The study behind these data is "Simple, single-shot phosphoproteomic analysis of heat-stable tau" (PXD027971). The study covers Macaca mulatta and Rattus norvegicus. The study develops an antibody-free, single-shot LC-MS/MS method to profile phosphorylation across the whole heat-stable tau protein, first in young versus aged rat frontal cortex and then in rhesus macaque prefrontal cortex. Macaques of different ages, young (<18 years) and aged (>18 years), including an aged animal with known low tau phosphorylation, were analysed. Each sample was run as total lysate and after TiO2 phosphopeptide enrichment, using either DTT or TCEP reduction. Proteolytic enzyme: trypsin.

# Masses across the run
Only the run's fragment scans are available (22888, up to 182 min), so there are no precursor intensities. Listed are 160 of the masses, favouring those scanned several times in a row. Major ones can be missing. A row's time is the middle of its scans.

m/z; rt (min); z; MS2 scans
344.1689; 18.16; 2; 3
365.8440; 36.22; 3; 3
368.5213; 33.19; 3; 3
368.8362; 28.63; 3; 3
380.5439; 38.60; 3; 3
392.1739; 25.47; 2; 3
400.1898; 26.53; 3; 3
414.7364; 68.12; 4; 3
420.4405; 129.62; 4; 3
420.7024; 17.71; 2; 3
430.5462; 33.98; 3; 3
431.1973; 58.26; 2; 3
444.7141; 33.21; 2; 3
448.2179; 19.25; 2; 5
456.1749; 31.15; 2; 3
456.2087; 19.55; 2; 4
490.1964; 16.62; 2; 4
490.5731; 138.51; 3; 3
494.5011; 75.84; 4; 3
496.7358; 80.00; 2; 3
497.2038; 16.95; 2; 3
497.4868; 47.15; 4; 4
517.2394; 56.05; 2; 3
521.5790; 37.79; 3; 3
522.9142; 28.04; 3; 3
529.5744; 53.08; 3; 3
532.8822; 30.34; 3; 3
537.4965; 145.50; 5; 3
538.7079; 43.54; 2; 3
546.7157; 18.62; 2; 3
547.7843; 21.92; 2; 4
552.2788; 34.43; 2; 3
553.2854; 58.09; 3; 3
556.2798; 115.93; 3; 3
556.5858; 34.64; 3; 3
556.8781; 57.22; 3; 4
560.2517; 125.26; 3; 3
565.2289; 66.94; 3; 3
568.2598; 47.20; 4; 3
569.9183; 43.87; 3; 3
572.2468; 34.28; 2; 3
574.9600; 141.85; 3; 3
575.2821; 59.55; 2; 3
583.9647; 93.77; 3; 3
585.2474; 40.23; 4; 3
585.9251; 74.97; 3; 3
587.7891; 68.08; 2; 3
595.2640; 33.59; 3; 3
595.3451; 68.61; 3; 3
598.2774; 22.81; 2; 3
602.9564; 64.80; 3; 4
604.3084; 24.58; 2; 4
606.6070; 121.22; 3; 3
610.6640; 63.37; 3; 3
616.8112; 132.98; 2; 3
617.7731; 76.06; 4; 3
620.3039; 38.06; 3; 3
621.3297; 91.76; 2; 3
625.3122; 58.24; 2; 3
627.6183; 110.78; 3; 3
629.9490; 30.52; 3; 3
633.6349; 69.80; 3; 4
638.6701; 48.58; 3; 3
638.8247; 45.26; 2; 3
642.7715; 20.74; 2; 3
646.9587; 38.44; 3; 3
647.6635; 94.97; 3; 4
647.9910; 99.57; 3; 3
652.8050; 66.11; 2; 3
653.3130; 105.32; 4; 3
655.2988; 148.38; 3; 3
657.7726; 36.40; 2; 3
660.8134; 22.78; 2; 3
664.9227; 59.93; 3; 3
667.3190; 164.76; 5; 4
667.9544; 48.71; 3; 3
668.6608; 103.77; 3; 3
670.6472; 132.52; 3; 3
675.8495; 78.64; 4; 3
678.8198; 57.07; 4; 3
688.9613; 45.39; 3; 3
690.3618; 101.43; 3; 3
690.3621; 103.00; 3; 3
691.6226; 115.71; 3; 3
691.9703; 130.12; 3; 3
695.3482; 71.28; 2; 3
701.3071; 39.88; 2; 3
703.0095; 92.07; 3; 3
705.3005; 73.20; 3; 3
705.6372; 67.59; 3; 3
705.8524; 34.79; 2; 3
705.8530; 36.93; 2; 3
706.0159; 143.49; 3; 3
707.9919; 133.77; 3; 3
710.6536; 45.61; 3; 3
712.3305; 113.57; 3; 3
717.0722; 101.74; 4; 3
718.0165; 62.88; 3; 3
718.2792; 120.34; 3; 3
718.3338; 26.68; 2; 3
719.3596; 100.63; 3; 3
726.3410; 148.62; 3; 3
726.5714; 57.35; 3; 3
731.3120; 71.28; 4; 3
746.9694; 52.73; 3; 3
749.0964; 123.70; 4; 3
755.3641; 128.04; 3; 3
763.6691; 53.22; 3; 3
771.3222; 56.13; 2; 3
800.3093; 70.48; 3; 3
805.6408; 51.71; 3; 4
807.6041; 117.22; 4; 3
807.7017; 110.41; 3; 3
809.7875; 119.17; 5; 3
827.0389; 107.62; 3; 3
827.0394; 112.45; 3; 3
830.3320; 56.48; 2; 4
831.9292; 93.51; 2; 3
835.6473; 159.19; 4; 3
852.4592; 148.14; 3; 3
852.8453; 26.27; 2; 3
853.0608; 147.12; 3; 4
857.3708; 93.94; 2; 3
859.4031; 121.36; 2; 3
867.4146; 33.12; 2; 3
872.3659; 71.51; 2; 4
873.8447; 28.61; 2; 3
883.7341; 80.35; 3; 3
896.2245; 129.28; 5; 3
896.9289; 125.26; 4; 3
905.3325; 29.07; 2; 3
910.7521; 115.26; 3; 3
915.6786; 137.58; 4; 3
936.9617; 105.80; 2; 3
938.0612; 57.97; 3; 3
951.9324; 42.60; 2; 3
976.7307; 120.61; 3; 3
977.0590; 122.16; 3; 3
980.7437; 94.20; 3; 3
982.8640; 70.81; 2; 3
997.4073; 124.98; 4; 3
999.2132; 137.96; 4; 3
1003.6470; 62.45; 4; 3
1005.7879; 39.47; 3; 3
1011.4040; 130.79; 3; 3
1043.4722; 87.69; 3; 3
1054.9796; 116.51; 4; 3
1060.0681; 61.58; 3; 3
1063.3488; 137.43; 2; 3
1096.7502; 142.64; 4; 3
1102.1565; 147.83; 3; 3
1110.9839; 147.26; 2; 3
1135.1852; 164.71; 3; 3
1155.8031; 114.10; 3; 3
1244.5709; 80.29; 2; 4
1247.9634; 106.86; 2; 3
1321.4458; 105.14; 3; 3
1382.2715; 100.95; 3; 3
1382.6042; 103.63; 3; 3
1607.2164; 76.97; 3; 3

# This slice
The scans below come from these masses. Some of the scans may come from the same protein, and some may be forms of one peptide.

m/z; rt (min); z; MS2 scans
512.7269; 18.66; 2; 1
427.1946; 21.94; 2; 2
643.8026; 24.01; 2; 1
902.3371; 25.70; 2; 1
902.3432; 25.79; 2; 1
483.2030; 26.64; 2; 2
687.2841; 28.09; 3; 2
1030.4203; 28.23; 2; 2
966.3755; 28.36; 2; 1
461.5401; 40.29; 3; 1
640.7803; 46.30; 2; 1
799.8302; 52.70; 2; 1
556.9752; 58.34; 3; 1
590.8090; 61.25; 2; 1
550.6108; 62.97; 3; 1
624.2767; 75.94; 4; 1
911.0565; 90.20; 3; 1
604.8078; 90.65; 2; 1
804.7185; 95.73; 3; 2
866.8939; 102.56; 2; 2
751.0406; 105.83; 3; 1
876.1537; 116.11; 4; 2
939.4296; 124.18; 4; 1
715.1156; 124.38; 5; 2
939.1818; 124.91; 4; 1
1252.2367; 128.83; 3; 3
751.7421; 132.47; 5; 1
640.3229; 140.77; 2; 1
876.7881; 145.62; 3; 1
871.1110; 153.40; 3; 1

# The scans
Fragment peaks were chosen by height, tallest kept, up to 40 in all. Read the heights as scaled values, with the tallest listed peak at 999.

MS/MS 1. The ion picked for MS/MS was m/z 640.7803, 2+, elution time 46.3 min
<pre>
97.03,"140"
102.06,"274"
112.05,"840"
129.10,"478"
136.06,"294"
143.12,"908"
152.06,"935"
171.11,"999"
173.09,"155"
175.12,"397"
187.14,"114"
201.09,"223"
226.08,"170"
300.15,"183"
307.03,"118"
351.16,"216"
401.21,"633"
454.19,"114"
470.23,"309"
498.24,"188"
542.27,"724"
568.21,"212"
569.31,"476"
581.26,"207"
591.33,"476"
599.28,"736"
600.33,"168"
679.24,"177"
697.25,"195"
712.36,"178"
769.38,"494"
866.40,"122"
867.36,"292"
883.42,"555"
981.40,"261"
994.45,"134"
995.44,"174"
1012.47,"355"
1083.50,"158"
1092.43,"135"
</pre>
Peptide call: VAENGLES(+79.97)PER 99%
Identified fragments: 175.12 = y1 +R; 401.21 = y3 +PE; 568.21 = y4 +S(+79.97); 697.25 = y5 +E; 867.36 = y7 +GL; 981.40 = y8 +N; 171.11 = b2 +VA; 300.15 = b3 +E; 470.23 = y4-H3PO4; 599.28 = y5-H3PO4; 679.24 = y5-H2O; 712.36 = y6-H3PO4; 769.38 = y7-H3PO4; 883.42 = y8-H3PO4; 1012.47 = y9-H3PO4; 1092.43 = y9-H2O; 1083.50 = y10-H3PO4; 454.19 = b5-NH3; 143.12 = a2; 173.09 = internal-AE-CO; 201.09 = internal-AE; 102.06 = E immonium

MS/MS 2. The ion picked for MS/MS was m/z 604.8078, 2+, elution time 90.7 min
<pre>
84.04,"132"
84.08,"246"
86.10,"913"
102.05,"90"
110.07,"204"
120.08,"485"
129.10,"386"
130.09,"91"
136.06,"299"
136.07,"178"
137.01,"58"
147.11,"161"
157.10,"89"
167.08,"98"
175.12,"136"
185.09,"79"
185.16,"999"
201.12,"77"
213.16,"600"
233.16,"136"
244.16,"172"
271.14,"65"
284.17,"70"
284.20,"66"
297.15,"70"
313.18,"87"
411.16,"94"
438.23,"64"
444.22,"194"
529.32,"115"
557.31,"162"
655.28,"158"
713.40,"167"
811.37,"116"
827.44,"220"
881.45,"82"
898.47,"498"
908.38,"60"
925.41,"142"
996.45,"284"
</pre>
Peptide call: VLANGVLMS(+79.97)PK 99%
Identified fragments: 147.11 = y1 +K; 244.16 = y2 +P; 411.16 = y3 +S(+79.97); 655.28 = y5 +LM; 811.37 = y7 +GV; 925.41 = y8 +N; 996.45 = y9 +A; 213.16 = b2 +VL; 284.20 = b3 +A; 129.10 = y1-H2O; 130.09 = y1-NH3; 313.18 = y3-H3PO4; 444.22 = y4-H3PO4; 557.31 = y5-H3PO4; 713.40 = y7-H3PO4; 827.44 = y8-H3PO4; 908.38 = y8-NH3; 898.47 = y9-H3PO4; 438.23 = b5-NH3; 185.16 = a2; 157.10 = internal-GV; 271.14 = internal-NGV; 84.08 = K-NH3 immonium; 86.10 = L/I immonium

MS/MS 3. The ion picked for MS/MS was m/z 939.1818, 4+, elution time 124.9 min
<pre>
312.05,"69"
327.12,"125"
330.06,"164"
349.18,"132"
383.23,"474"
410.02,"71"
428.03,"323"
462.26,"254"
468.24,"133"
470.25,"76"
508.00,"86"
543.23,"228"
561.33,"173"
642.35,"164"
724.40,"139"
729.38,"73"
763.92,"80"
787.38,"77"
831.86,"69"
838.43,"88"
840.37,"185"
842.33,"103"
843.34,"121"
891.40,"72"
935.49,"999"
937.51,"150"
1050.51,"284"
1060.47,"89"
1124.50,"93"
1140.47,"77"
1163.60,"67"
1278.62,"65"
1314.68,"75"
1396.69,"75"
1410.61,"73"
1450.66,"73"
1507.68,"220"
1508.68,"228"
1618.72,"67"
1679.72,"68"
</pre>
Peptide call: HGGYQPSDEHKTDLNPDNLQGGDDLDPNYVLSSR 90%
Identified fragments: 349.18 = y3 +SSR; 462.26 = y4 +L; 561.33 = y5 +V; 724.40 = y6 +Y; 838.43 = y7 +N; 935.49 = y8 +P; 468.24 = y8++; 1050.51 = y9 +D; 1163.60 = y10 +L; 1278.62 = y11 +D; 1450.66 = y13 +GD; 1507.68 = y14 +G; 543.23 = b5; 842.33 = b8 +PSD; 1679.72 = b15; 840.37 = b15++; 1618.72 = y15-NH3; 831.86 = b15-NH3++; 327.12 = internal-NPD; 1508.68 = y14 isotope

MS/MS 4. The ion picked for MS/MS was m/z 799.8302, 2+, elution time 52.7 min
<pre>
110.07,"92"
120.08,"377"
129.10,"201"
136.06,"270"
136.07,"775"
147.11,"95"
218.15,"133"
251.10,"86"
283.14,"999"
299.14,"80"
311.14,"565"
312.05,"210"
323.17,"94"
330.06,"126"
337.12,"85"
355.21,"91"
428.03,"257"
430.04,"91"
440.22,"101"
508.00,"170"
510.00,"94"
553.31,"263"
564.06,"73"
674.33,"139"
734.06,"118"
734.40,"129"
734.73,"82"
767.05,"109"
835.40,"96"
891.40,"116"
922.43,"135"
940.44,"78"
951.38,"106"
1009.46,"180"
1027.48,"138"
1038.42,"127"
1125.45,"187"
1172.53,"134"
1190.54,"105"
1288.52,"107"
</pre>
Peptide call: FYYSSGSSS(+79.97)PTHAK 65%; else FYYSSGSS(+79.97)SPTHAK 15%; else FYYSSGS(+79.97)SSPTHAK 15%
Identified fragments for the leading candidate: 147.11 = y1 +K; 218.15 = y2 +A; 355.21 = y3 +H; 553.31 = y5 +PT; 951.38 = y9; 1038.42 = y10 +S; 1125.45 = y11 +S; 1288.52 = y12 +Y; 311.14 = b2 +FY; 129.10 = y1-H2O; 940.44 = y10-H3PO4; 1027.48 = y11-H3PO4; 1190.54 = y12-H3PO4; 283.14 = a2; 251.10 = internal-YS; 110.07 = H immonium; 120.08 = F immonium; 136.07 = Y immonium

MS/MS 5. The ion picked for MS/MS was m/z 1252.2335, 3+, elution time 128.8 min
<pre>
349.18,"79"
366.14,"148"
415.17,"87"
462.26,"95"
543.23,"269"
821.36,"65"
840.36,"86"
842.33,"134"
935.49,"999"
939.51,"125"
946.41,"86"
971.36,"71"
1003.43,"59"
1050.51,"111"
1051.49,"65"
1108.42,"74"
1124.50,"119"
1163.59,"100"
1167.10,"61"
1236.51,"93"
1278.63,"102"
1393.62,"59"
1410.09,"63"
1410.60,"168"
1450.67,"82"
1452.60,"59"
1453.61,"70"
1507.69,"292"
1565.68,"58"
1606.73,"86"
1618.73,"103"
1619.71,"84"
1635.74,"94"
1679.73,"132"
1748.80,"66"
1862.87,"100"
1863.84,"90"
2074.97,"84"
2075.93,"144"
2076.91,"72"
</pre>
Against scan 3, this peptide measures about 0.98 Da heavier. Shared peaks include that scan's y3, y4, y8, y9, y10, y11, y13 and y14.
Peptide call: HGGYQPSDEHKTDLNPDNLQ(+0.98)GGDDLDPNYVLSSR 50%; else HGGYQPSDEHKTDLNPDN(+0.98)LQGGDDLDPNYVLSSR 25%; else HGGYQPSDEHKTDLNPDNLQGGDDLDPNYVLSSR selected as M+1 20%
Identified fragments for the leading candidate: 349.18 = y3 +SSR; 462.26 = y4 +L; 935.49 = y8; 1050.51 = y9 +D; 1163.59 = y10 +L; 1278.63 = y11 +D; 1450.67 = y13 +GD; 1507.69 = y14 +G; 1863.84 = y17 +NLQ(+0.98); 2075.93 = y19 +PD; 1606.73 = y29++; 415.17 = b4; 543.23 = b5 +Q; 842.33 = b8 +PSD; 971.36 = b9 +E; 1108.42 = b10 +H; 1236.51 = b11 +K; 1452.60 = b13 +TD; 1565.68 = b14 +L; 1679.73 = b15 +N; 840.36 = b15++; 946.41 = b17++ +PD; 1003.43 = b18++ +N; 1124.50 = b20++ +LQ(+0.98); 1410.60 = b26++; 1618.73 = y15-H2O; 1619.71 = y15-NH3; 1453.61 = b13 isotope

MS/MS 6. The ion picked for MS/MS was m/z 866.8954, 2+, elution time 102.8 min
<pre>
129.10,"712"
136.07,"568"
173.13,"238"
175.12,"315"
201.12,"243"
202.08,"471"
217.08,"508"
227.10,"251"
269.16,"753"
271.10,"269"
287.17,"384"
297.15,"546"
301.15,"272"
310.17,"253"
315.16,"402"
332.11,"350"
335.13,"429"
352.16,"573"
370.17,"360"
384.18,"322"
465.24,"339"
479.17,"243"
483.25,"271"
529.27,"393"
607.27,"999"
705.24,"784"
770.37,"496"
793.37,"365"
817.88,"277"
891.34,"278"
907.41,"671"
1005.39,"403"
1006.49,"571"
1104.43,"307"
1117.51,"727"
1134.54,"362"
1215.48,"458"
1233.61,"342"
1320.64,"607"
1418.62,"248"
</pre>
Peptide call: GGSISVQVNSVKFDS(+79.97)E 99%
Identified fragments: 705.24 = y5; 891.34 = y7 +SV; 1005.39 = y8 +N; 1418.62 = y12; 202.08 = b3 +GGS; 315.16 = b4 +I; 793.37 = b15++; 217.08 = y2-H3PO4; 332.11 = y3-H3PO4; 479.17 = y4-H3PO4; 607.27 = y5-H3PO4; 907.41 = y8-H3PO4; 1006.49 = y9-H3PO4; 1134.54 = y10-H3PO4; 1215.48 = y10-NH3; 1233.61 = y11-H3PO4; 1320.64 = y12-H3PO4; 297.15 = b4-H2O; 384.18 = b5-H2O; 483.25 = b6-H2O; 287.17 = a4; 173.13 = internal-SI-CO; 201.12 = internal-SI; 301.15 = internal-VNS

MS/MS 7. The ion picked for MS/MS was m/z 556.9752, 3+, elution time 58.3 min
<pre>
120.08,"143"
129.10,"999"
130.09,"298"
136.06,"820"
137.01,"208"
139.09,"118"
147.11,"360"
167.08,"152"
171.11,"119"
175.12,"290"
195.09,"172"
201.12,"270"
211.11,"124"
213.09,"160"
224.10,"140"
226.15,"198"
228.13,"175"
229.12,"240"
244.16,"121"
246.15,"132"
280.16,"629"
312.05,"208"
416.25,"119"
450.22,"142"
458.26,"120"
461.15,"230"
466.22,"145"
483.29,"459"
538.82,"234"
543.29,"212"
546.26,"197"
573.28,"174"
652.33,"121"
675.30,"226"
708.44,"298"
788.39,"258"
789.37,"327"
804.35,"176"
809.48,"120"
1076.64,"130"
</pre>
Peptide call: S(+79.97)PLSKPAVTPKPPAAK 90%
Identified fragments: 147.11 = y1 +K; 483.29 = y5; 708.44 = y7 +PK; 809.48 = y8 +T; 1076.64 = y11 +PAV; 538.82 = y11++; 129.10 = y1-H2O; 130.09 = y1-NH3; 201.12 = y2-NH3; 167.08 = b2-H3PO4; 280.16 = b3-H3PO4

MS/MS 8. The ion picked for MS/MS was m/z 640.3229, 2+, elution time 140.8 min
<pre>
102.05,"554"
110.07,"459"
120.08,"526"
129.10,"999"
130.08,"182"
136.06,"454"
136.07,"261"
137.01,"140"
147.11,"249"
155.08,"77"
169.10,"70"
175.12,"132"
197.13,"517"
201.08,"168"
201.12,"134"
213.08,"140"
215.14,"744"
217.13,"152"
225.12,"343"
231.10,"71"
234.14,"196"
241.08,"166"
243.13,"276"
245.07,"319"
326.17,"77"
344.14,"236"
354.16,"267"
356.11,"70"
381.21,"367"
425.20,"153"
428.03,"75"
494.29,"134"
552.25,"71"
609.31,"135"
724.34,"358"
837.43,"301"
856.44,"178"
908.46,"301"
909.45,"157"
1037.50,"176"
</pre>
Peptide call: ELEALDDIFSK 99%
Identified fragments: 147.11 = y1 +K; 234.14 = y2 +S; 381.21 = y3 +F; 494.29 = y4 +I; 609.31 = y5 +D; 724.34 = y6 +D; 837.43 = y7 +L; 908.46 = y8 +A; 1037.50 = y9 +E; 243.13 = b2 +EL; 129.10 = y1-H2O; 130.08 = y1-NH3; 225.12 = b2-H2O; 354.16 = b3-H2O; 425.20 = b4-H2O; 102.05 = a1; 215.14 = a2; 201.08 = internal-EA; 344.14 = internal-LDD; 120.08 = F immonium

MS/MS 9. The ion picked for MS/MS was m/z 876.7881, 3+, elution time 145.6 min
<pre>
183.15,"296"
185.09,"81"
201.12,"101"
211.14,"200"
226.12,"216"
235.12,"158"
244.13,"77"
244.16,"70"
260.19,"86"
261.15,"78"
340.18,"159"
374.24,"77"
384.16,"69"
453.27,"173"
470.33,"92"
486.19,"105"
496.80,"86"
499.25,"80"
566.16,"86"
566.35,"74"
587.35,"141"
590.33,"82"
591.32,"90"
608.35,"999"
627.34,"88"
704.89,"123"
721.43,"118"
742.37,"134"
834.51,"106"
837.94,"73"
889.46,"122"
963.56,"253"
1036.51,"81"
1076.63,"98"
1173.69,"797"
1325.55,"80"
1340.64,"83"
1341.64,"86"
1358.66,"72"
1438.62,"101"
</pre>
Peptide call: QGSFTIDKPSS(+79.97)NIPIELIPHINK 30%; else QGSFTIDKPS(+79.97)SNIPIELIPHINK 25%; else QGS(+79.97)FTIDKPSSNIPIELIPHINK 20%; else QGSFT(+79.97)IDKPSSNIPIELIPHINK 10%
Identified fragments for the leading candidate: 261.15 = y2 +NK; 374.24 = y3 +I; 608.35 = y5 +PH; 721.43 = y6 +I; 834.51 = y7 +L; 963.56 = y8 +E; 1076.63 = y9 +I; 1173.69 = y10 +P; 587.35 = y10++; 244.13 = y2-NH3; 591.32 = y5-NH3; 1325.55 = b12-NH3; 1438.62 = b13-NH3; 183.15 = internal-IP-CO; 185.09 = internal-PS; 211.14 = internal-IP; 235.12 = internal-PH; 340.18 = internal-PIE; 453.27 = internal-IPIE; 566.35 = internal-PIELI

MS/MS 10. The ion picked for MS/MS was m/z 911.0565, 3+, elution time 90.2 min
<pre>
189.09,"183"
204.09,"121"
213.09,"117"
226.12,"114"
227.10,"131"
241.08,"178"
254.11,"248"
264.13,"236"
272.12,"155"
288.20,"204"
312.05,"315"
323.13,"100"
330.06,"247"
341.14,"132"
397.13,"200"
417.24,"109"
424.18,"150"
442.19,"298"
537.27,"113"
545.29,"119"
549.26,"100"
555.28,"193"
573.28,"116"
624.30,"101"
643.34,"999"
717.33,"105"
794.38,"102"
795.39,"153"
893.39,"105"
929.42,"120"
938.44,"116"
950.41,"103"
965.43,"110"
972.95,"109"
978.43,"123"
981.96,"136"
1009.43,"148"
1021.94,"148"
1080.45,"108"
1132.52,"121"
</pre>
Peptide call: SPSSTLSGPDLAGHSSSATS(+79.97)T(+79.97)PEELR 10%; else SPSSTLSGPDLAGHS(+79.97)SSATST(+79.97)PEELR 10%; else SPSSTLSGPDLAGHSSS(+79.97)ATST(+79.97)PEELR 10%; else SPSSTLSGPDLAGHSS(+79.97)SATST(+79.97)PEELR 5%
Identified fragments for the leading candidate: 288.20 = y2 +LR; 417.24 = y3 +E; 643.34 = y5 +PE; 272.12 = b3 +SPS; 573.28 = b6 +STL; 717.33 = b8 +SG; 929.42 = b10 +PD; 893.39 = y7-H3PO4; 254.11 = b3-H2O; 341.14 = b4-H2O; 442.19 = b5-H2O; 555.28 = b6-H2O; 545.29 = a6; 189.09 = internal-ST; 213.09 = internal-PD; 227.10 = internal-PE

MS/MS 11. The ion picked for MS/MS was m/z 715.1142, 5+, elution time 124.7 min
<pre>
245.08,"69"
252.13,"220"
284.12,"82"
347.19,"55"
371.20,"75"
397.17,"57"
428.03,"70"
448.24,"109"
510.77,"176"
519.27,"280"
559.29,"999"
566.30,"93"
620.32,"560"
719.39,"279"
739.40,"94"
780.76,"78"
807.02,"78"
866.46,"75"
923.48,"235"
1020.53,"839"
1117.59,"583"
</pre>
Peptide call: unknown

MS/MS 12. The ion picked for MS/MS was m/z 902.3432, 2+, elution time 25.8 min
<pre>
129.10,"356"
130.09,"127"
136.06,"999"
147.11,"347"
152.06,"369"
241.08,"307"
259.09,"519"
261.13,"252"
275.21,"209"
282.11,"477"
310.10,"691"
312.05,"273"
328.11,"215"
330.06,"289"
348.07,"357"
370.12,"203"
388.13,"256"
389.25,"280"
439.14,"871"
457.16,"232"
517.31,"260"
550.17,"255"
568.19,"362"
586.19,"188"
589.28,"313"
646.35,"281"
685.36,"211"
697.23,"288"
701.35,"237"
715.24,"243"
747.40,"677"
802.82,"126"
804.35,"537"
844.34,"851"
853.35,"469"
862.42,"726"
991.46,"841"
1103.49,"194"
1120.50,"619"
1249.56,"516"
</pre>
Peptide call: ES(+79.97)EEEEEDTEQNKK 90%; else EES(+79.97)EEEEDTEQNKK 5%
Identified fragments for the leading candidate: 147.11 = y1 +K; 275.21 = y2 +K; 389.25 = y3 +N; 517.31 = y4 +Q; 646.35 = y5 +E; 747.40 = y6 +T; 862.42 = y7 +D; 991.46 = y8 +E; 1120.50 = y9 +E; 1249.56 = y10 +E; 129.10 = y1-H2O; 130.09 = y1-NH3; 1103.49 = y9-NH3; 328.11 = b3-H3PO4; 457.16 = b4-H3PO4; 586.19 = b5-H3PO4; 715.24 = b6-H3PO4; 853.35 = prec-H3PO4++; 241.08 = internal-EE-H2O; 259.09 = internal-EE; 370.12 = internal-EEE-H2O; 388.13 = internal-EEE

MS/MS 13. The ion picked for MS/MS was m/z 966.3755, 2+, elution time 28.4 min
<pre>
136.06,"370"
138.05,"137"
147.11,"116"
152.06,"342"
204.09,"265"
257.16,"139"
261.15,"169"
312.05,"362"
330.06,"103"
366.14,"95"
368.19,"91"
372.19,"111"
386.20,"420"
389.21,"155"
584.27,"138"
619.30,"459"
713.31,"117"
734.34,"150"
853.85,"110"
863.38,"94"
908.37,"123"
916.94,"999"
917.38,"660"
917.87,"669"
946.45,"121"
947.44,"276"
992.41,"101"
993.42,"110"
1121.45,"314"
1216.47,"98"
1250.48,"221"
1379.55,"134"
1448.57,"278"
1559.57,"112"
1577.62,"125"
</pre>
Peptide call: AGKES(+79.97)EEEEEDTEQNK 99%
Identified fragments: 147.11 = y1 +K; 261.15 = y2 +N; 389.21 = y3 +Q; 619.30 = y5 +TE; 734.34 = y6 +D; 863.38 = y7 +E; 992.41 = y8 +E; 1121.45 = y9 +E; 1250.48 = y10 +E; 1379.55 = y11 +E; 257.16 = b3 +AGK; 386.20 = b4 +E; 372.19 = y3-NH3; 1448.57 = y12-H3PO4; 1577.62 = y13-H3PO4; 368.19 = b4-H2O; 584.27 = b6-H3PO4; 713.31 = b7-H3PO4; 917.38 = prec-H3PO4++; 993.42 = y8 isotope

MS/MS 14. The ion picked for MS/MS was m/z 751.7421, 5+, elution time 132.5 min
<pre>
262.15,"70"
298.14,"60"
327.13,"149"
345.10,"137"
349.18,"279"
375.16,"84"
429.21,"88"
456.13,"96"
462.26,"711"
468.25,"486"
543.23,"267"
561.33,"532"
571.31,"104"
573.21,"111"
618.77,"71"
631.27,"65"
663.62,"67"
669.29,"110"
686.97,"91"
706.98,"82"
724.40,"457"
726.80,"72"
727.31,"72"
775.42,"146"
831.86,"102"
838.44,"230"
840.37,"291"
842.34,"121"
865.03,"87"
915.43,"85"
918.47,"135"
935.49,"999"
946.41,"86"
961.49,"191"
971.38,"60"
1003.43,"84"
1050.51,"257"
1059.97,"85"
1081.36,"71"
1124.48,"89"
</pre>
Peptide call: HGGYQPSDEHKTDLNPDNLQGGDDLDPNYVLSSR selected as M+1 50%; else HGGYQPSDEHKTDLNPDNLQ(+0.98)GGDDLDPNYVLSSR 40%
Identified fragments for the leading candidate: 262.15 = y2 +SR; 349.18 = y3 +S; 462.26 = y4 +L; 561.33 = y5 +V; 724.40 = y6 +Y; 838.44 = y7 +N; 935.49 = y8 +P; 468.25 = y8++; 1050.51 = y9 +D; 543.23 = b5; 727.31 = b7 +PS; 842.34 = b8 +D; 971.38 = b9 +E; 618.77 = b11++ +HK; 669.29 = b12++ +T; 726.80 = b13++ +D; 840.37 = b15++ +LN; 946.41 = b17++ +PD; 631.27 = b17+++; 1003.43 = b18++ +N; 1059.97 = b19++ +L; 706.98 = b19+++; 918.47 = y8-NH3; 831.86 = b15-NH3++; 327.13 = internal-NPD; 345.10 = internal-GGDD; 375.16 = internal-PNY

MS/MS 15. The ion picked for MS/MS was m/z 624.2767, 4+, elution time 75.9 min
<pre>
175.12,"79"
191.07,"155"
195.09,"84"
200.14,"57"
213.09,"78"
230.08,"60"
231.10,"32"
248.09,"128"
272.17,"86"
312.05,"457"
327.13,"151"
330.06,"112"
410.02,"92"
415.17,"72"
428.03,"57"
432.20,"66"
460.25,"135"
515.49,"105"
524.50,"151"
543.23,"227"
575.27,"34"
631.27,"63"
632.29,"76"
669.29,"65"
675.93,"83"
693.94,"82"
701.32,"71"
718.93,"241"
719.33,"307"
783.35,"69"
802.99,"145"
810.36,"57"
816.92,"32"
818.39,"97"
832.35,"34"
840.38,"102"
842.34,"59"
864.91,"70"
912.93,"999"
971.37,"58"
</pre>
Relative to scan 3, this peptide measures about 1259.62 Da lighter. The peaks in common include scan 3's b5, b8 and b15++.
Peptide call: HGGYQPSDEHKTDLNPDNLQGGD 99%
Identified fragments: 191.07 = y2 +GD; 248.09 = y3 +G; 195.09 = b2 +HG; 415.17 = b4 +GY; 543.23 = b5 +Q; 842.34 = b8 +PSD; 971.37 = b9 +E; 669.29 = b12++ +HKT; 783.35 = b14++ +DL; 840.38 = b15++ +N; 631.27 = b17+++ +PD; 230.08 = y3-H2O; 327.13 = internal-NPD

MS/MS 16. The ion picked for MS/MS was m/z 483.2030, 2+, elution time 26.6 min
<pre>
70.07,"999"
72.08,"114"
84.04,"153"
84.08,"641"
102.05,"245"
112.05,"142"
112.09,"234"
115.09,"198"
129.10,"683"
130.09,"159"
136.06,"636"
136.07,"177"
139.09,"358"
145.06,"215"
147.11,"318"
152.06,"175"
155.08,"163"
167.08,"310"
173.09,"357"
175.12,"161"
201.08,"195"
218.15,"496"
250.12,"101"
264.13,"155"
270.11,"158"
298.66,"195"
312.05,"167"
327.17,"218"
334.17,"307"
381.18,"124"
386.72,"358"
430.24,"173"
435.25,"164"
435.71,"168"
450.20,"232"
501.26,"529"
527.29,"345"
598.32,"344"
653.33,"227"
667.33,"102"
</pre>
Peptide call: AES(+79.97)PPADAK 99%
Identified fragments: 147.11 = y1 +K; 218.15 = y2 +A; 501.26 = y5 +PAD; 598.32 = y6 +P; 201.08 = b2 +AE; 129.10 = y1-H2O; 130.09 = y1-NH3; 667.33 = y7-H3PO4; 334.17 = y7-H3PO4++; 270.11 = b3-H3PO4; 173.09 = a2; 381.18 = internal-PPAD; 70.07 = P immonium; 84.04 = E-H2O immonium; 84.08 = K-NH3 immonium; 102.05 = E immonium

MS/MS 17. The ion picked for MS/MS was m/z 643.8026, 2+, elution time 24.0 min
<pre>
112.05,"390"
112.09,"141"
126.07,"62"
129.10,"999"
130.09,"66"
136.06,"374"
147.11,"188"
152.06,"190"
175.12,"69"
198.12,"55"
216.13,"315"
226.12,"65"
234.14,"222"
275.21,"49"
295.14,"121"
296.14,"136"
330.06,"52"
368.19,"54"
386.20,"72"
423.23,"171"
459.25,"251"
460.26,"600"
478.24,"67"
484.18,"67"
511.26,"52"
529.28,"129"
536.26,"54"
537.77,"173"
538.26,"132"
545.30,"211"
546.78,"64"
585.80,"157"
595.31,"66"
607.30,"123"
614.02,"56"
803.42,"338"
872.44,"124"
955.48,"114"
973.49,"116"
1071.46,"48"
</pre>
Peptide call: SKTS(+79.97)PVASGSASK 90%; else SKT(+79.97)SPVASGSASK 5%
Identified fragments for the leading candidate: 147.11 = y1 +K; 234.14 = y2 +S; 536.26 = y6; 607.30 = y7 +A; 803.42 = y9 +PV; 1071.46 = y11 +TS(+79.97); 216.13 = b2 +SK; 484.18 = b4 +TS(+79.97); 129.10 = y1-H2O; 130.09 = y1-NH3; 872.44 = y10-H3PO4; 973.49 = y11-H3PO4; 198.12 = b2-H2O; 386.20 = b4-H3PO4; 955.48 = b11-H3PO4; 478.24 = b11-H3PO4++

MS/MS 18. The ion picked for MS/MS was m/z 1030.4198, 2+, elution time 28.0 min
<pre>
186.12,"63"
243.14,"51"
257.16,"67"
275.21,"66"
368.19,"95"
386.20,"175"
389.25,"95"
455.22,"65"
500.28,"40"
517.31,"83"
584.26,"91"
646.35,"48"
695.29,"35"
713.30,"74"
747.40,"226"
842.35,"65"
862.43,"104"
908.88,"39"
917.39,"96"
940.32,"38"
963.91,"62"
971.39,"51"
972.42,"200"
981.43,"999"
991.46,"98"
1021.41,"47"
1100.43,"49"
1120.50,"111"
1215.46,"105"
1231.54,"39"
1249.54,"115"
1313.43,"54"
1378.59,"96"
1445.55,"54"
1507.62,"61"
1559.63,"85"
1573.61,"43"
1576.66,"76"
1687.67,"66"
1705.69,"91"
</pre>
Compared with scan 13, the neutral mass is about 128.09 Da heavier. The peaks in common include scan 13's b3 and b4. Moved by the same mass: that scan's y1 to 275.21 (y2 here), y2 to 389.25 (y3 here), y3 to 517.31 (y4 here), y5 to 747.40 (y6 here), y6 to 862.43 (y7 here).
Peptide call: AGKES(+79.97)EEEEEDTEQNKK 99%
Identified fragments: 275.21 = y2 +KK; 389.25 = y3 +N; 517.31 = y4 +Q; 646.35 = y5 +E; 747.40 = y6 +T; 862.43 = y7 +D; 991.46 = y8 +E; 1120.50 = y9 +E; 1249.54 = y10 +E; 1378.59 = y11 +E; 1507.62 = y12 +E; 257.16 = b3 +AGK; 386.20 = b4 +E; 940.32 = b8; 1313.43 = b11 +EED; 500.28 = y4-NH3; 1231.54 = y10-H2O; 1576.66 = y13-H3PO4; 1705.69 = y14-H3PO4; 917.39 = y15-H3PO4++; 368.19 = b4-H2O; 455.22 = b5-H3PO4; 584.26 = b6-H3PO4; 713.30 = b7-H3PO4; 842.35 = b8-H3PO4; 971.39 = b9-H3PO4; 1100.43 = b10-H3PO4; 1215.46 = b11-H3PO4; 1445.55 = b13-H3PO4; 1573.61 = b14-H3PO4; 981.43 = prec-H3PO4++; 1021.41 = prec-H2O++; 186.12 = internal-GK; 243.14 = internal-NK

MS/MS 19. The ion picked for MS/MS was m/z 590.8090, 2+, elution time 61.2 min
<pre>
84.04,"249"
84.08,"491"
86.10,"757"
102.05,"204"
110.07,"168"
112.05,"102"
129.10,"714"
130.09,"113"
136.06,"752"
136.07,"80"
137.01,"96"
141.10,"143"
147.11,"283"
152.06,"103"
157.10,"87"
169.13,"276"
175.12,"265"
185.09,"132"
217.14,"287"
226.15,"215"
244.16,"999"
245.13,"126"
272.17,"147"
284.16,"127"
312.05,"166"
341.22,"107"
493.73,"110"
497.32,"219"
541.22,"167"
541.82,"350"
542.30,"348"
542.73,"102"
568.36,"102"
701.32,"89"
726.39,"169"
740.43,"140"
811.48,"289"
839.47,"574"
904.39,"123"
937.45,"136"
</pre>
Peptide call: RTQSLS(+79.97)ALPK 45%; else RTQS(+79.97)LSALPK 30%; else RT(+79.97)QSLSALPK 10%
Identified fragments for the leading candidate: 147.11 = y1 +K; 244.16 = y2 +P; 937.45 = b8; 129.10 = y1-H2O; 130.09 = y1-NH3; 226.15 = y2-H2O; 497.32 = y5-H3PO4; 726.39 = b7-H3PO4; 839.47 = b8-H3PO4; 541.82 = prec-H3PO4++; 84.04 = Q-NH3 immonium; 84.08 = K-NH3 immonium; 86.10 = L/I immonium

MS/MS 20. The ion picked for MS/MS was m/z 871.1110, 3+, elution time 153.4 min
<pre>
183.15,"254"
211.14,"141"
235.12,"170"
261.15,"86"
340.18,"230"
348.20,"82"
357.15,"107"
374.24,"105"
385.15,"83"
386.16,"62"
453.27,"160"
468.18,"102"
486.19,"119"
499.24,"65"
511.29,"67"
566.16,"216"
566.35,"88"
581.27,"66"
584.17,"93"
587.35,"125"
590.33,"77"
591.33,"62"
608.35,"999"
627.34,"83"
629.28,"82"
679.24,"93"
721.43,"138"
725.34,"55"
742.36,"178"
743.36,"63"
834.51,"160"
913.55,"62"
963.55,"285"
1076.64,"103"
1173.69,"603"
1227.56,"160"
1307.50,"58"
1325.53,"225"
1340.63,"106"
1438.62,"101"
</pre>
Peptide call: (-17.03)-QGS(+79.97)FTIDKPSSNIPIELIPHINK 85%; else (-17.03)-QGSFT(+79.97)IDKPSSNIPIELIPHINK 10%
Identified fragments for the leading candidate: 261.15 = y2 +NK; 374.24 = y3 +I; 511.29 = y4 +H; 608.35 = y5 +P; 721.43 = y6 +I; 834.51 = y7 +L; 963.55 = y8 +E; 1076.64 = y9 +I; 1173.69 = y10 +P; 587.35 = y10++; 584.17 = b5; 1325.53 = b12; 1438.62 = b13 +I; 591.33 = y5-NH3; 385.15 = b4-H3PO4; 486.19 = b5-H3PO4; 566.16 = b5-H2O; 679.24 = b6-H2O; 1227.56 = b12-H3PO4; 1340.63 = b13-H3PO4; 183.15 = internal-IP-CO; 211.14 = internal-IP; 235.12 = internal-PH; 340.18 = internal-PIE; 348.20 = internal-IPH; 386.16 = internal-PSSN; 453.27 = internal-IPIE; 499.24 = internal-PSSNI; 566.35 = internal-PIELI

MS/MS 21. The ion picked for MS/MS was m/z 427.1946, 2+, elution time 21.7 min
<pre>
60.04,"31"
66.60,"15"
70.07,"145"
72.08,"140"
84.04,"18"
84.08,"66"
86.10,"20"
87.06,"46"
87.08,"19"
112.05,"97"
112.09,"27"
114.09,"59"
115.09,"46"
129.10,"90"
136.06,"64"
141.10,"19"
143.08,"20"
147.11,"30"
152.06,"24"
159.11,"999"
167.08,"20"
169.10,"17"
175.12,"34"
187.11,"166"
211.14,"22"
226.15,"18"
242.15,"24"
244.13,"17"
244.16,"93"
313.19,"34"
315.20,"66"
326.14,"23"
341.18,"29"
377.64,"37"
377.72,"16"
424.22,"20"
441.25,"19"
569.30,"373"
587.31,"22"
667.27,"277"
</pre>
Peptide call: SVGAQS(+79.97)PK 99%
Identified fragments: 147.11 = y1 +K; 244.16 = y2 +P; 667.27 = y6; 187.11 = b2 +SV; 244.13 = b3 +G; 129.10 = y1-H2O; 226.15 = y2-H2O; 313.19 = y3-H3PO4; 441.25 = y4-H3PO4; 569.30 = y6-H3PO4; 169.10 = b2-H2O; 60.04 = a1; 159.11 = a2; 70.07 = P immonium; 72.08 = V immonium; 84.04 = Q-NH3 immonium; 84.08 = K-NH3 immonium

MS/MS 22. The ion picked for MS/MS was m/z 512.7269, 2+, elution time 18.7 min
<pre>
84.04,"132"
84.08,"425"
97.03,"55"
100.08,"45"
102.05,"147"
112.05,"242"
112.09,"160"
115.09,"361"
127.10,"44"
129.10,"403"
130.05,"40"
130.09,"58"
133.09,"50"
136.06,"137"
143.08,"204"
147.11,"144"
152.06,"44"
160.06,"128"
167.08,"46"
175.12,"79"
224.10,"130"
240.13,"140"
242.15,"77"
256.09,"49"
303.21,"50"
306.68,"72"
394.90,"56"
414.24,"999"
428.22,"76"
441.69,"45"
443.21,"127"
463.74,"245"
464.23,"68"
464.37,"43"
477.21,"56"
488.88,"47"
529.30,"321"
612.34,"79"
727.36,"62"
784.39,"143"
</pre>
Peptide call: AAGDT(+79.97)PERK 95%
Identified fragments: 147.11 = y1 +K; 303.21 = y2 +R; 529.30 = y4 +PE; 441.69 = y7++ +GDT(+79.97); 477.21 = y8++ +A; 143.08 = b2 +AA; 129.10 = y1-H2O; 130.09 = y1-NH3; 414.24 = y3-H2O; 612.34 = y5-H3PO4; 306.68 = y5-H3PO4++; 784.39 = y7-H3PO4; 428.22 = y8-H3PO4++; 115.09 = a2; 463.74 = prec-H3PO4++; 84.04 = E-H2O immonium; 84.08 = K-NH3 immonium; 102.05 = E immonium; 112.09 = R-NH3 immonium

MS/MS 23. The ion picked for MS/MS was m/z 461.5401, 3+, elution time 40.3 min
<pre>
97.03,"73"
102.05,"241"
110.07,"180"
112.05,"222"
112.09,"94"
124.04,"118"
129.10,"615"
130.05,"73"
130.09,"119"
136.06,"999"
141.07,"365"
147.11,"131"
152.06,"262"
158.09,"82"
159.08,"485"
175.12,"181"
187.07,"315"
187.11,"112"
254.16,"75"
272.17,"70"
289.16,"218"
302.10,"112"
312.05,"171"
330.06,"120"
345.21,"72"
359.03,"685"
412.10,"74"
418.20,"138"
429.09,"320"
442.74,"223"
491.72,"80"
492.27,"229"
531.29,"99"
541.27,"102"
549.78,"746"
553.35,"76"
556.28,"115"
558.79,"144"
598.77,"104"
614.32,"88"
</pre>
Peptide call: GEDVNRT(+79.97)LEGGR 99%
Identified fragments: 175.12 = y1 +R; 289.16 = y3 +GG; 418.20 = y4 +E; 531.29 = y5 +L; 491.72 = y8++ +NRT(+79.97); 598.77 = y10++ +DV; 187.07 = b2 +GE; 302.10 = b3 +D; 158.09 = y1-NH3; 614.32 = y6-H3PO4; 442.74 = y8-H3PO4++; 492.27 = y9-H3PO4++; 549.78 = y10-H3PO4++; 159.08 = a2; 102.05 = E immonium; 112.09 = R-NH3 immonium

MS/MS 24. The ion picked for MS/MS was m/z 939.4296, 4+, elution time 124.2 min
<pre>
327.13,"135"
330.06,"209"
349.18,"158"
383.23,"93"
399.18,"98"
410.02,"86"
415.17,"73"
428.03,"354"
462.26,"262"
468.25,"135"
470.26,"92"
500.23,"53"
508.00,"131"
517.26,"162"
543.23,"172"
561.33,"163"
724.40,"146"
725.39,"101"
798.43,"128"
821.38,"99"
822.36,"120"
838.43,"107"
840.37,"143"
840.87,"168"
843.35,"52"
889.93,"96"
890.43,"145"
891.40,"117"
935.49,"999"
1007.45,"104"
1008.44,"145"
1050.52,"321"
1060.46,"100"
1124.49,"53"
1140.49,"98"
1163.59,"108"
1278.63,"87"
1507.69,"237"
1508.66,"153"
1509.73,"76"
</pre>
Peptide call: HGGYQPSDEHKTDLNPDN(+0.98)LQGGDDLDPNYVLSSR 50%; else HGGYQPSDEHKTDLN(+0.98)PDNLQGGDDLDPNYVLSSR 20%; else HGGYQPSDEHKTDLNPDNLQ(+0.98)GGDDLDPNYVLSSR 5%; else HGGYQPSDEHKTDLNPDNLQGGDDLDPNYVLSSR selected as M+1 5%
Identified fragments for the leading candidate: 349.18 = y3 +SSR; 462.26 = y4 +L; 561.33 = y5 +V; 724.40 = y6 +Y; 838.43 = y7 +N; 935.49 = y8 +P; 468.25 = y8++; 1050.52 = y9 +D; 1163.59 = y10 +L; 1278.63 = y11 +D; 1507.69 = y14 +GGD; 415.17 = b4; 543.23 = b5 +Q; 840.37 = b15++; 1060.46 = b19++; 1124.49 = b20++ +Q; 327.13 = internal-NPD; 840.87 = b15++ isotope

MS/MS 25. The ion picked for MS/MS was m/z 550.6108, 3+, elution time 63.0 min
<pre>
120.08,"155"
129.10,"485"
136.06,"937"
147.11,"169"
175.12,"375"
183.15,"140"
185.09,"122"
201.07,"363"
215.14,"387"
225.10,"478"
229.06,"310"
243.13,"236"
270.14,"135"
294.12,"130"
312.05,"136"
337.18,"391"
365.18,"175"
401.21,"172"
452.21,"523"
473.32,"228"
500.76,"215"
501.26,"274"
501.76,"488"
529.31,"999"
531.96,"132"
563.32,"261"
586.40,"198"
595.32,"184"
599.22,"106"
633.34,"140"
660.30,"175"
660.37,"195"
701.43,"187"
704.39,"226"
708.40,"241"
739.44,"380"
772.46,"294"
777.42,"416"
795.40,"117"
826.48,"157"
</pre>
Peptide call: LETT(+79.97)PTTSPLPERK 60%; else LET(+79.97)TPTTSPLPERK 25%
Identified fragments for the leading candidate: 147.11 = y1 +K; 529.31 = y4 +PER; 739.44 = y6 +PL; 826.48 = y7 +S; 243.13 = b2 +LE; 129.10 = y1-H2O; 215.14 = a2

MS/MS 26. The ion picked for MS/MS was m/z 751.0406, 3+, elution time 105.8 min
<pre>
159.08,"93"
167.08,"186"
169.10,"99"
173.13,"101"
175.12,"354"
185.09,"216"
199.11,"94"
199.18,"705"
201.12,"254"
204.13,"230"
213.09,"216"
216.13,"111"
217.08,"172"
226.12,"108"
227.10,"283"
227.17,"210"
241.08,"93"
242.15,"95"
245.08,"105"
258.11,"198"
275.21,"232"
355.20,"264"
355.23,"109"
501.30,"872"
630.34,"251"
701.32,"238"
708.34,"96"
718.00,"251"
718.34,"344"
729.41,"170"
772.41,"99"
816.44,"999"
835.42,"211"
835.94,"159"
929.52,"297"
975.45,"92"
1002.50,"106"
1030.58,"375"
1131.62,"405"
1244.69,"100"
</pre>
Peptide call: LLQEGS(+79.97)PSDITTLSVEPEKK 95%
Identified fragments: 275.21 = y2 +KK; 501.30 = y4 +PE; 630.34 = y5 +E; 729.41 = y6 +V; 816.44 = y7 +S; 929.52 = y8 +L; 1030.58 = y9 +T; 1131.62 = y10 +T; 1244.69 = y11 +I; 772.41 = y14++ +PSD; 227.17 = b2 +LL; 355.23 = b3 +Q; 242.15 = y4-H2O++; 835.42 = y16-H3PO4++; 199.18 = a2; 167.08 = internal-PS-H2O; 173.13 = internal-LS-CO; 185.09 = internal-PS; 199.11 = internal-EP-CO; 201.12 = internal-LS; 227.10 = internal-EP; 258.11 = internal-QE; 355.20 = internal-PEK

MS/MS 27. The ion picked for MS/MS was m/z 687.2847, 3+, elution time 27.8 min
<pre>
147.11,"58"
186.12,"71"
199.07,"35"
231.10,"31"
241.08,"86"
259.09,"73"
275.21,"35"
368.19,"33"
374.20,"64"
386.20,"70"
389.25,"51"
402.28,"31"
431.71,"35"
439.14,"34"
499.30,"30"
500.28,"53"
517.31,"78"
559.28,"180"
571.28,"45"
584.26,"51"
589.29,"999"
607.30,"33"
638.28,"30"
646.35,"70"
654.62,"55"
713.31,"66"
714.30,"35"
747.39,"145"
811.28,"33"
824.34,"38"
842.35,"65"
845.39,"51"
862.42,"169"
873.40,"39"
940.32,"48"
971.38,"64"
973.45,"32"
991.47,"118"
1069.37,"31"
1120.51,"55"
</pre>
Same neutral mass as scan 18, in a different charge state and at about the same time. The peaks in common include scan 18's y2, y3, y4, y5, y6, y7, y8 and y9.
Peptide call: AGKES(+79.97)EEEEEDTEQNKK 99%
Identified fragments: 147.11 = y1 +K; 275.21 = y2 +K; 389.25 = y3 +N; 517.31 = y4 +Q; 646.35 = y5 +E; 747.39 = y6 +T; 374.20 = y6++; 862.42 = y7 +D; 431.71 = y7++; 991.47 = y8 +E; 1120.51 = y9 +E; 386.20 = b4; 811.28 = b7 +S(+79.97)EE; 940.32 = b8 +E; 1069.37 = b9 +E; 499.30 = y4-H2O; 500.28 = y4-NH3; 845.39 = y7-NH3; 973.45 = y8-H2O; 368.19 = b4-H2O; 584.26 = b6-H3PO4; 713.31 = b7-H3PO4; 842.35 = b8-H3PO4; 971.38 = b9-H3PO4; 654.62 = prec-H3PO4+++; 186.12 = internal-GK; 231.10 = internal-TE; 241.08 = internal-EE-H2O; 259.09 = internal-EE

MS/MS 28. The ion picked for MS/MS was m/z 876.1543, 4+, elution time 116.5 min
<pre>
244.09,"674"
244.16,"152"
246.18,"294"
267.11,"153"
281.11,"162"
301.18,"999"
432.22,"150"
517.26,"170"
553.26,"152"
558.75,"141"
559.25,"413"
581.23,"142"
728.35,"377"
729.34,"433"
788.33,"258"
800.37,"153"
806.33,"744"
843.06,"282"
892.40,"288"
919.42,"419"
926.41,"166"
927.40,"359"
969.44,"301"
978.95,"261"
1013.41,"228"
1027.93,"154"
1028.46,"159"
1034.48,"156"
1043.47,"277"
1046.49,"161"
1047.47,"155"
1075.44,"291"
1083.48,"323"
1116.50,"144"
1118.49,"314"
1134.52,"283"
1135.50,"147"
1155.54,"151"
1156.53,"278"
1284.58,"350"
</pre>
Peptide call: unidentified

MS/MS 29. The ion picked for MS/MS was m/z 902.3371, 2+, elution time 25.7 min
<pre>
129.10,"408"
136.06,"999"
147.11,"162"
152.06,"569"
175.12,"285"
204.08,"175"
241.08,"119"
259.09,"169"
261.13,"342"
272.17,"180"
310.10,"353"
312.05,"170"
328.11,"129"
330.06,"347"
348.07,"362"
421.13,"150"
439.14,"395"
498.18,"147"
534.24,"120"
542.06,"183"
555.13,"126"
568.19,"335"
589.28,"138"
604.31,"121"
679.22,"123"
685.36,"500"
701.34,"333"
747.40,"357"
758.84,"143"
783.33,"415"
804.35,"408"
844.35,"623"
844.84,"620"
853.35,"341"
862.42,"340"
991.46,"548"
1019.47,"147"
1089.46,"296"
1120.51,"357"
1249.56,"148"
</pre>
The same precursor as scan 12 and at about the same time. The peaks in common include that scan's y1, y6, y7, y8, y9 and y10.
Peptide call: ES(+79.97)EEEEEDTEQNKK 85%; else EES(+79.97)EEEEDTEQNKK 5%
Identified fragments for the leading candidate: 147.11 = y1 +K; 747.40 = y6; 862.42 = y7 +D; 991.46 = y8 +E; 1120.51 = y9 +E; 1249.56 = y10 +E; 555.13 = b4; 129.10 = y1-H2O; 328.11 = b3-H3PO4; 853.35 = prec-H3PO4++

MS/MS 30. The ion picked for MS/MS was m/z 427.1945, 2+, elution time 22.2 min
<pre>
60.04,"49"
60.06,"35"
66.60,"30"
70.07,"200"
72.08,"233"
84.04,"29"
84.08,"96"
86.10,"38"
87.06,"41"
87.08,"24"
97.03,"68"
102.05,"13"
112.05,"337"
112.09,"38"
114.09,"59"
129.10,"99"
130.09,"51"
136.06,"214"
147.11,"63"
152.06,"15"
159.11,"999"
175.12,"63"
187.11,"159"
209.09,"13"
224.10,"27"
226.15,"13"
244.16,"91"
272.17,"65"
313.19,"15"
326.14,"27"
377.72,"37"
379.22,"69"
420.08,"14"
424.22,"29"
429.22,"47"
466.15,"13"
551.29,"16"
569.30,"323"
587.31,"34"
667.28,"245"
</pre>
The same precursor as scan 21. Recurring here: scan 21's b2, y1, y2 and y6.
Peptide call: SVGAQS(+79.97)PK 98%
Identified fragments: 147.11 = y1 +K; 244.16 = y2 +P; 667.28 = y6; 187.11 = b2 +SV; 129.10 = y1-H2O; 130.09 = y1-NH3; 226.15 = y2-H2O; 313.19 = y3-H3PO4; 569.30 = y6-H3PO4; 60.04 = a1; 159.11 = a2; 70.07 = P immonium; 72.08 = V immonium; 84.04 = Q-NH3 immonium; 84.08 = K-NH3 immonium

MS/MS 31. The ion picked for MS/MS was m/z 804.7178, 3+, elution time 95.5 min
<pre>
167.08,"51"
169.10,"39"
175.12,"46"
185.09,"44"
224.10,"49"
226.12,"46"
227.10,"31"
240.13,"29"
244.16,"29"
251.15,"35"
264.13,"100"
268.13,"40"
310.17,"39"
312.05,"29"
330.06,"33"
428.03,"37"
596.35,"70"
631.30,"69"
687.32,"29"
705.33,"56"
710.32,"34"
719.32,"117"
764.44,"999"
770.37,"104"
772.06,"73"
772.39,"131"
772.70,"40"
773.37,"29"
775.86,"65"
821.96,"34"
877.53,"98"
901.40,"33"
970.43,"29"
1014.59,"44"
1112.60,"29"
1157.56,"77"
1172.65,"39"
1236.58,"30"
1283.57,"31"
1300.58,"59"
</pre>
Peptide call: S(+79.97)PTM(+15.99)EQAVQTASAHLPAPAPVGR 80%; else SPT(+79.97)M(+15.99)EQAVQTASAHLPAPAPVGR 10%
Identified fragments for the leading candidate: 175.12 = y1 +R; 596.35 = y6; 764.44 = y8 +PA; 877.53 = y9 +L; 1014.59 = y10 +H; 1172.65 = y12 +SA; 821.96 = y17++; 167.08 = b2-H3PO4; 268.13 = b3-H3PO4; 970.43 = b9-H3PO4; 1300.58 = b13-H3PO4; 719.32 = b14-H3PO4++; 775.86 = b15-H3PO4++; 772.06 = prec-H3PO4+++; 169.10 = internal-PA; 240.13 = internal-APA; 251.15 = internal-HL

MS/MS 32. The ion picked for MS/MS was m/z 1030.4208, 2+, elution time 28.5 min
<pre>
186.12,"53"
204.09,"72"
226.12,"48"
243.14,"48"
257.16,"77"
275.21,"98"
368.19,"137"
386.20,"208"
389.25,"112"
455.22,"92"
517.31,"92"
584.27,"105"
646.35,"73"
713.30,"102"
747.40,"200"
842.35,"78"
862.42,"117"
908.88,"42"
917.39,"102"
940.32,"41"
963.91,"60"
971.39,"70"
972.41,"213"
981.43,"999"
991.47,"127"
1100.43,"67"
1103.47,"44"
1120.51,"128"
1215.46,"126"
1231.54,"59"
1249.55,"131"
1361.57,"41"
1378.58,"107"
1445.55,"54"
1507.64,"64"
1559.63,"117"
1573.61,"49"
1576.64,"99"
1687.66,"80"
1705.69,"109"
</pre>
The same precursor as scan 18. Shared peaks include scan 18's y5, y6, y7, y8, y9, y10, y11 and y12.
Peptide call: AGKES(+79.97)EEEEEDTEQNKK 99%
Identified fragments: 275.21 = y2 +KK; 389.25 = y3 +N; 517.31 = y4 +Q; 646.35 = y5 +E; 747.40 = y6 +T; 862.42 = y7 +D; 991.47 = y8 +E; 1120.51 = y9 +E; 1249.55 = y10 +E; 1378.58 = y11 +E; 1507.64 = y12 +E; 257.16 = b3 +AGK; 386.20 = b4 +E; 940.32 = b8; 1103.47 = y9-NH3; 1231.54 = y10-H2O; 1361.57 = y11-NH3; 1576.64 = y13-H3PO4; 1705.69 = y14-H3PO4; 917.39 = y15-H3PO4++; 368.19 = b4-H2O; 455.22 = b5-H3PO4; 584.27 = b6-H3PO4; 713.30 = b7-H3PO4; 842.35 = b8-H3PO4; 971.39 = b9-H3PO4; 1100.43 = b10-H3PO4; 1215.46 = b11-H3PO4; 1445.55 = b13-H3PO4; 1573.61 = b14-H3PO4; 1687.66 = b15-H3PO4; 981.43 = prec-H3PO4++; 186.12 = internal-GK; 243.14 = internal-NK

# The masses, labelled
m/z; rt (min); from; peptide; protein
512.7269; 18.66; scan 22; AAGDT(+79.97)PERK; CIC
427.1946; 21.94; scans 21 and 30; SVGAQS(+79.97)PK; Nolc1
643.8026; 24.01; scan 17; SKTS(+79.97)PVASGSASK (site uncertain); Cep170
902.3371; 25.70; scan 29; ES(+79.97)EEEEEDTEQNKK; Nolc1
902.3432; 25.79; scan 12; ES(+79.97)EEEEEDTEQNKK; Nolc1
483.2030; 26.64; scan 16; AES(+79.97)PPADAK; Cep170
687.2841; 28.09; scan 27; AGKES(+79.97)EEEEEDTEQNKK; Nolc1
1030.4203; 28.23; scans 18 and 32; AGKES(+79.97)EEEEEDTEQNKK; Nolc1
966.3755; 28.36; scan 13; AGKES(+79.97)EEEEEDTEQNK; Nolc1
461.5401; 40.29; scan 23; GEDVNRT(+79.97)LEGGR; Mtpn
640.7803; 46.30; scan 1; VAENGLES(+79.97)PER; Lmtk3
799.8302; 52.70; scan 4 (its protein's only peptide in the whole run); FYYSSGSSS(+79.97)PTHAK (site uncertain); Cldn11 (rests on one peptide)
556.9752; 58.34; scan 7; S(+79.97)PLSKPAVTPKPPAAK; Nolc1
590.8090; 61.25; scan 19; RTQSLS(+79.97)ALPK (site uncertain); CIC
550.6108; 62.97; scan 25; LETT(+79.97)PTTSPLPERK (site uncertain); Lrrc7
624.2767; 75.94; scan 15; HGGYQPSDEHKTDLNPDNLQGGD; Ckb
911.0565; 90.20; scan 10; SPSSTLSGPDLAGHSSSATS(+79.97)T(+79.97)PEELR (only a guess); PRR36, if the peptide is right
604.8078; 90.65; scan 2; VLANGVLMS(+79.97)PK; Lmtk3
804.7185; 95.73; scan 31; S(+79.97)PTM(+15.99)EQAVQTASAHLPAPAPVGR (site uncertain); LSM14A
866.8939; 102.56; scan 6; GGSISVQVNSVKFDS(+79.97)E; Nolc1
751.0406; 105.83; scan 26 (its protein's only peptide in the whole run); LLQEGS(+79.97)PSDITTLSVEPEKK; Ncoa1 (rests on one peptide)
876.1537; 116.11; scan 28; unassigned; -
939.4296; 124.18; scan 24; HGGYQPSDEHKTDLNPDN(+0.98)LQGGDDLDPNYVLSSR (only a guess); Ckb, if the peptide is right
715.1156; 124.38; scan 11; unassigned; -
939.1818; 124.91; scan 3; HGGYQPSDEHKTDLNPDNLQGGDDLDPNYVLSSR; Ckb
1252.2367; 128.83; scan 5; HGGYQPSDEHKTDLNPDNLQ(+0.98)GGDDLDPNYVLSSR (modification uncertain); Ckb
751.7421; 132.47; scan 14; HGGYQPSDEHKTDLNPDNLQGGDDLDPNYVLSSR selected as M+1 (uncertain); Ckb
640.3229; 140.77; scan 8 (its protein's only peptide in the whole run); ELEALDDIFSK; Nenf (rests on one peptide)
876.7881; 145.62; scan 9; QGSFTIDKPSS(+79.97)NIPIELIPHINK (site uncertain); Cep170
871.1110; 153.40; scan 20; (-17.03)-QGS(+79.97)FTIDKPSSNIPIELIPHINK (site uncertain); Cep170

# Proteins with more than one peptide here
- Scans 1 and 2: 2 peptides of non-specific serine/threonine protein kinase (Lmtk3, F1LSB5, Rattus norvegicus). These scans cover residues 966-976 and 995-1005 of its 1450 residues.
- Scans 3, 5, 14 and 15: 2 peptides of Creatine kinase B-type (Ckb, P07335, Rattus norvegicus). These scans cover residues 97-130 of its 381 residues. Scan 24 may belong here too.
- Scans 6, 7, 12, 13, 18, 21, 27, 29, 30 and 32: 6 peptides of Nucleolar and coiled-body phosphoprotein 1 (Nolc1, P41777, Rattus norvegicus). These scans cover residues 313-320, 395-410, 563-579 and 689-704 of its 704 residues.
- Scans 9, 16, 17 and 20: 3 peptides of Centrosomal protein 170 (Cep170, A0A0G2K315, Rattus norvegicus). These scans cover residues 468-476, 889-911 and 1128-1140 of its 1650 residues.
- Scans 19 and 22: 2 peptides of Protein capicua homolog (CIC, A0A1D5R6C9, Macaca mulatta). These scans cover residues 1079-1088 and 2223-2231 of its 2517 residues.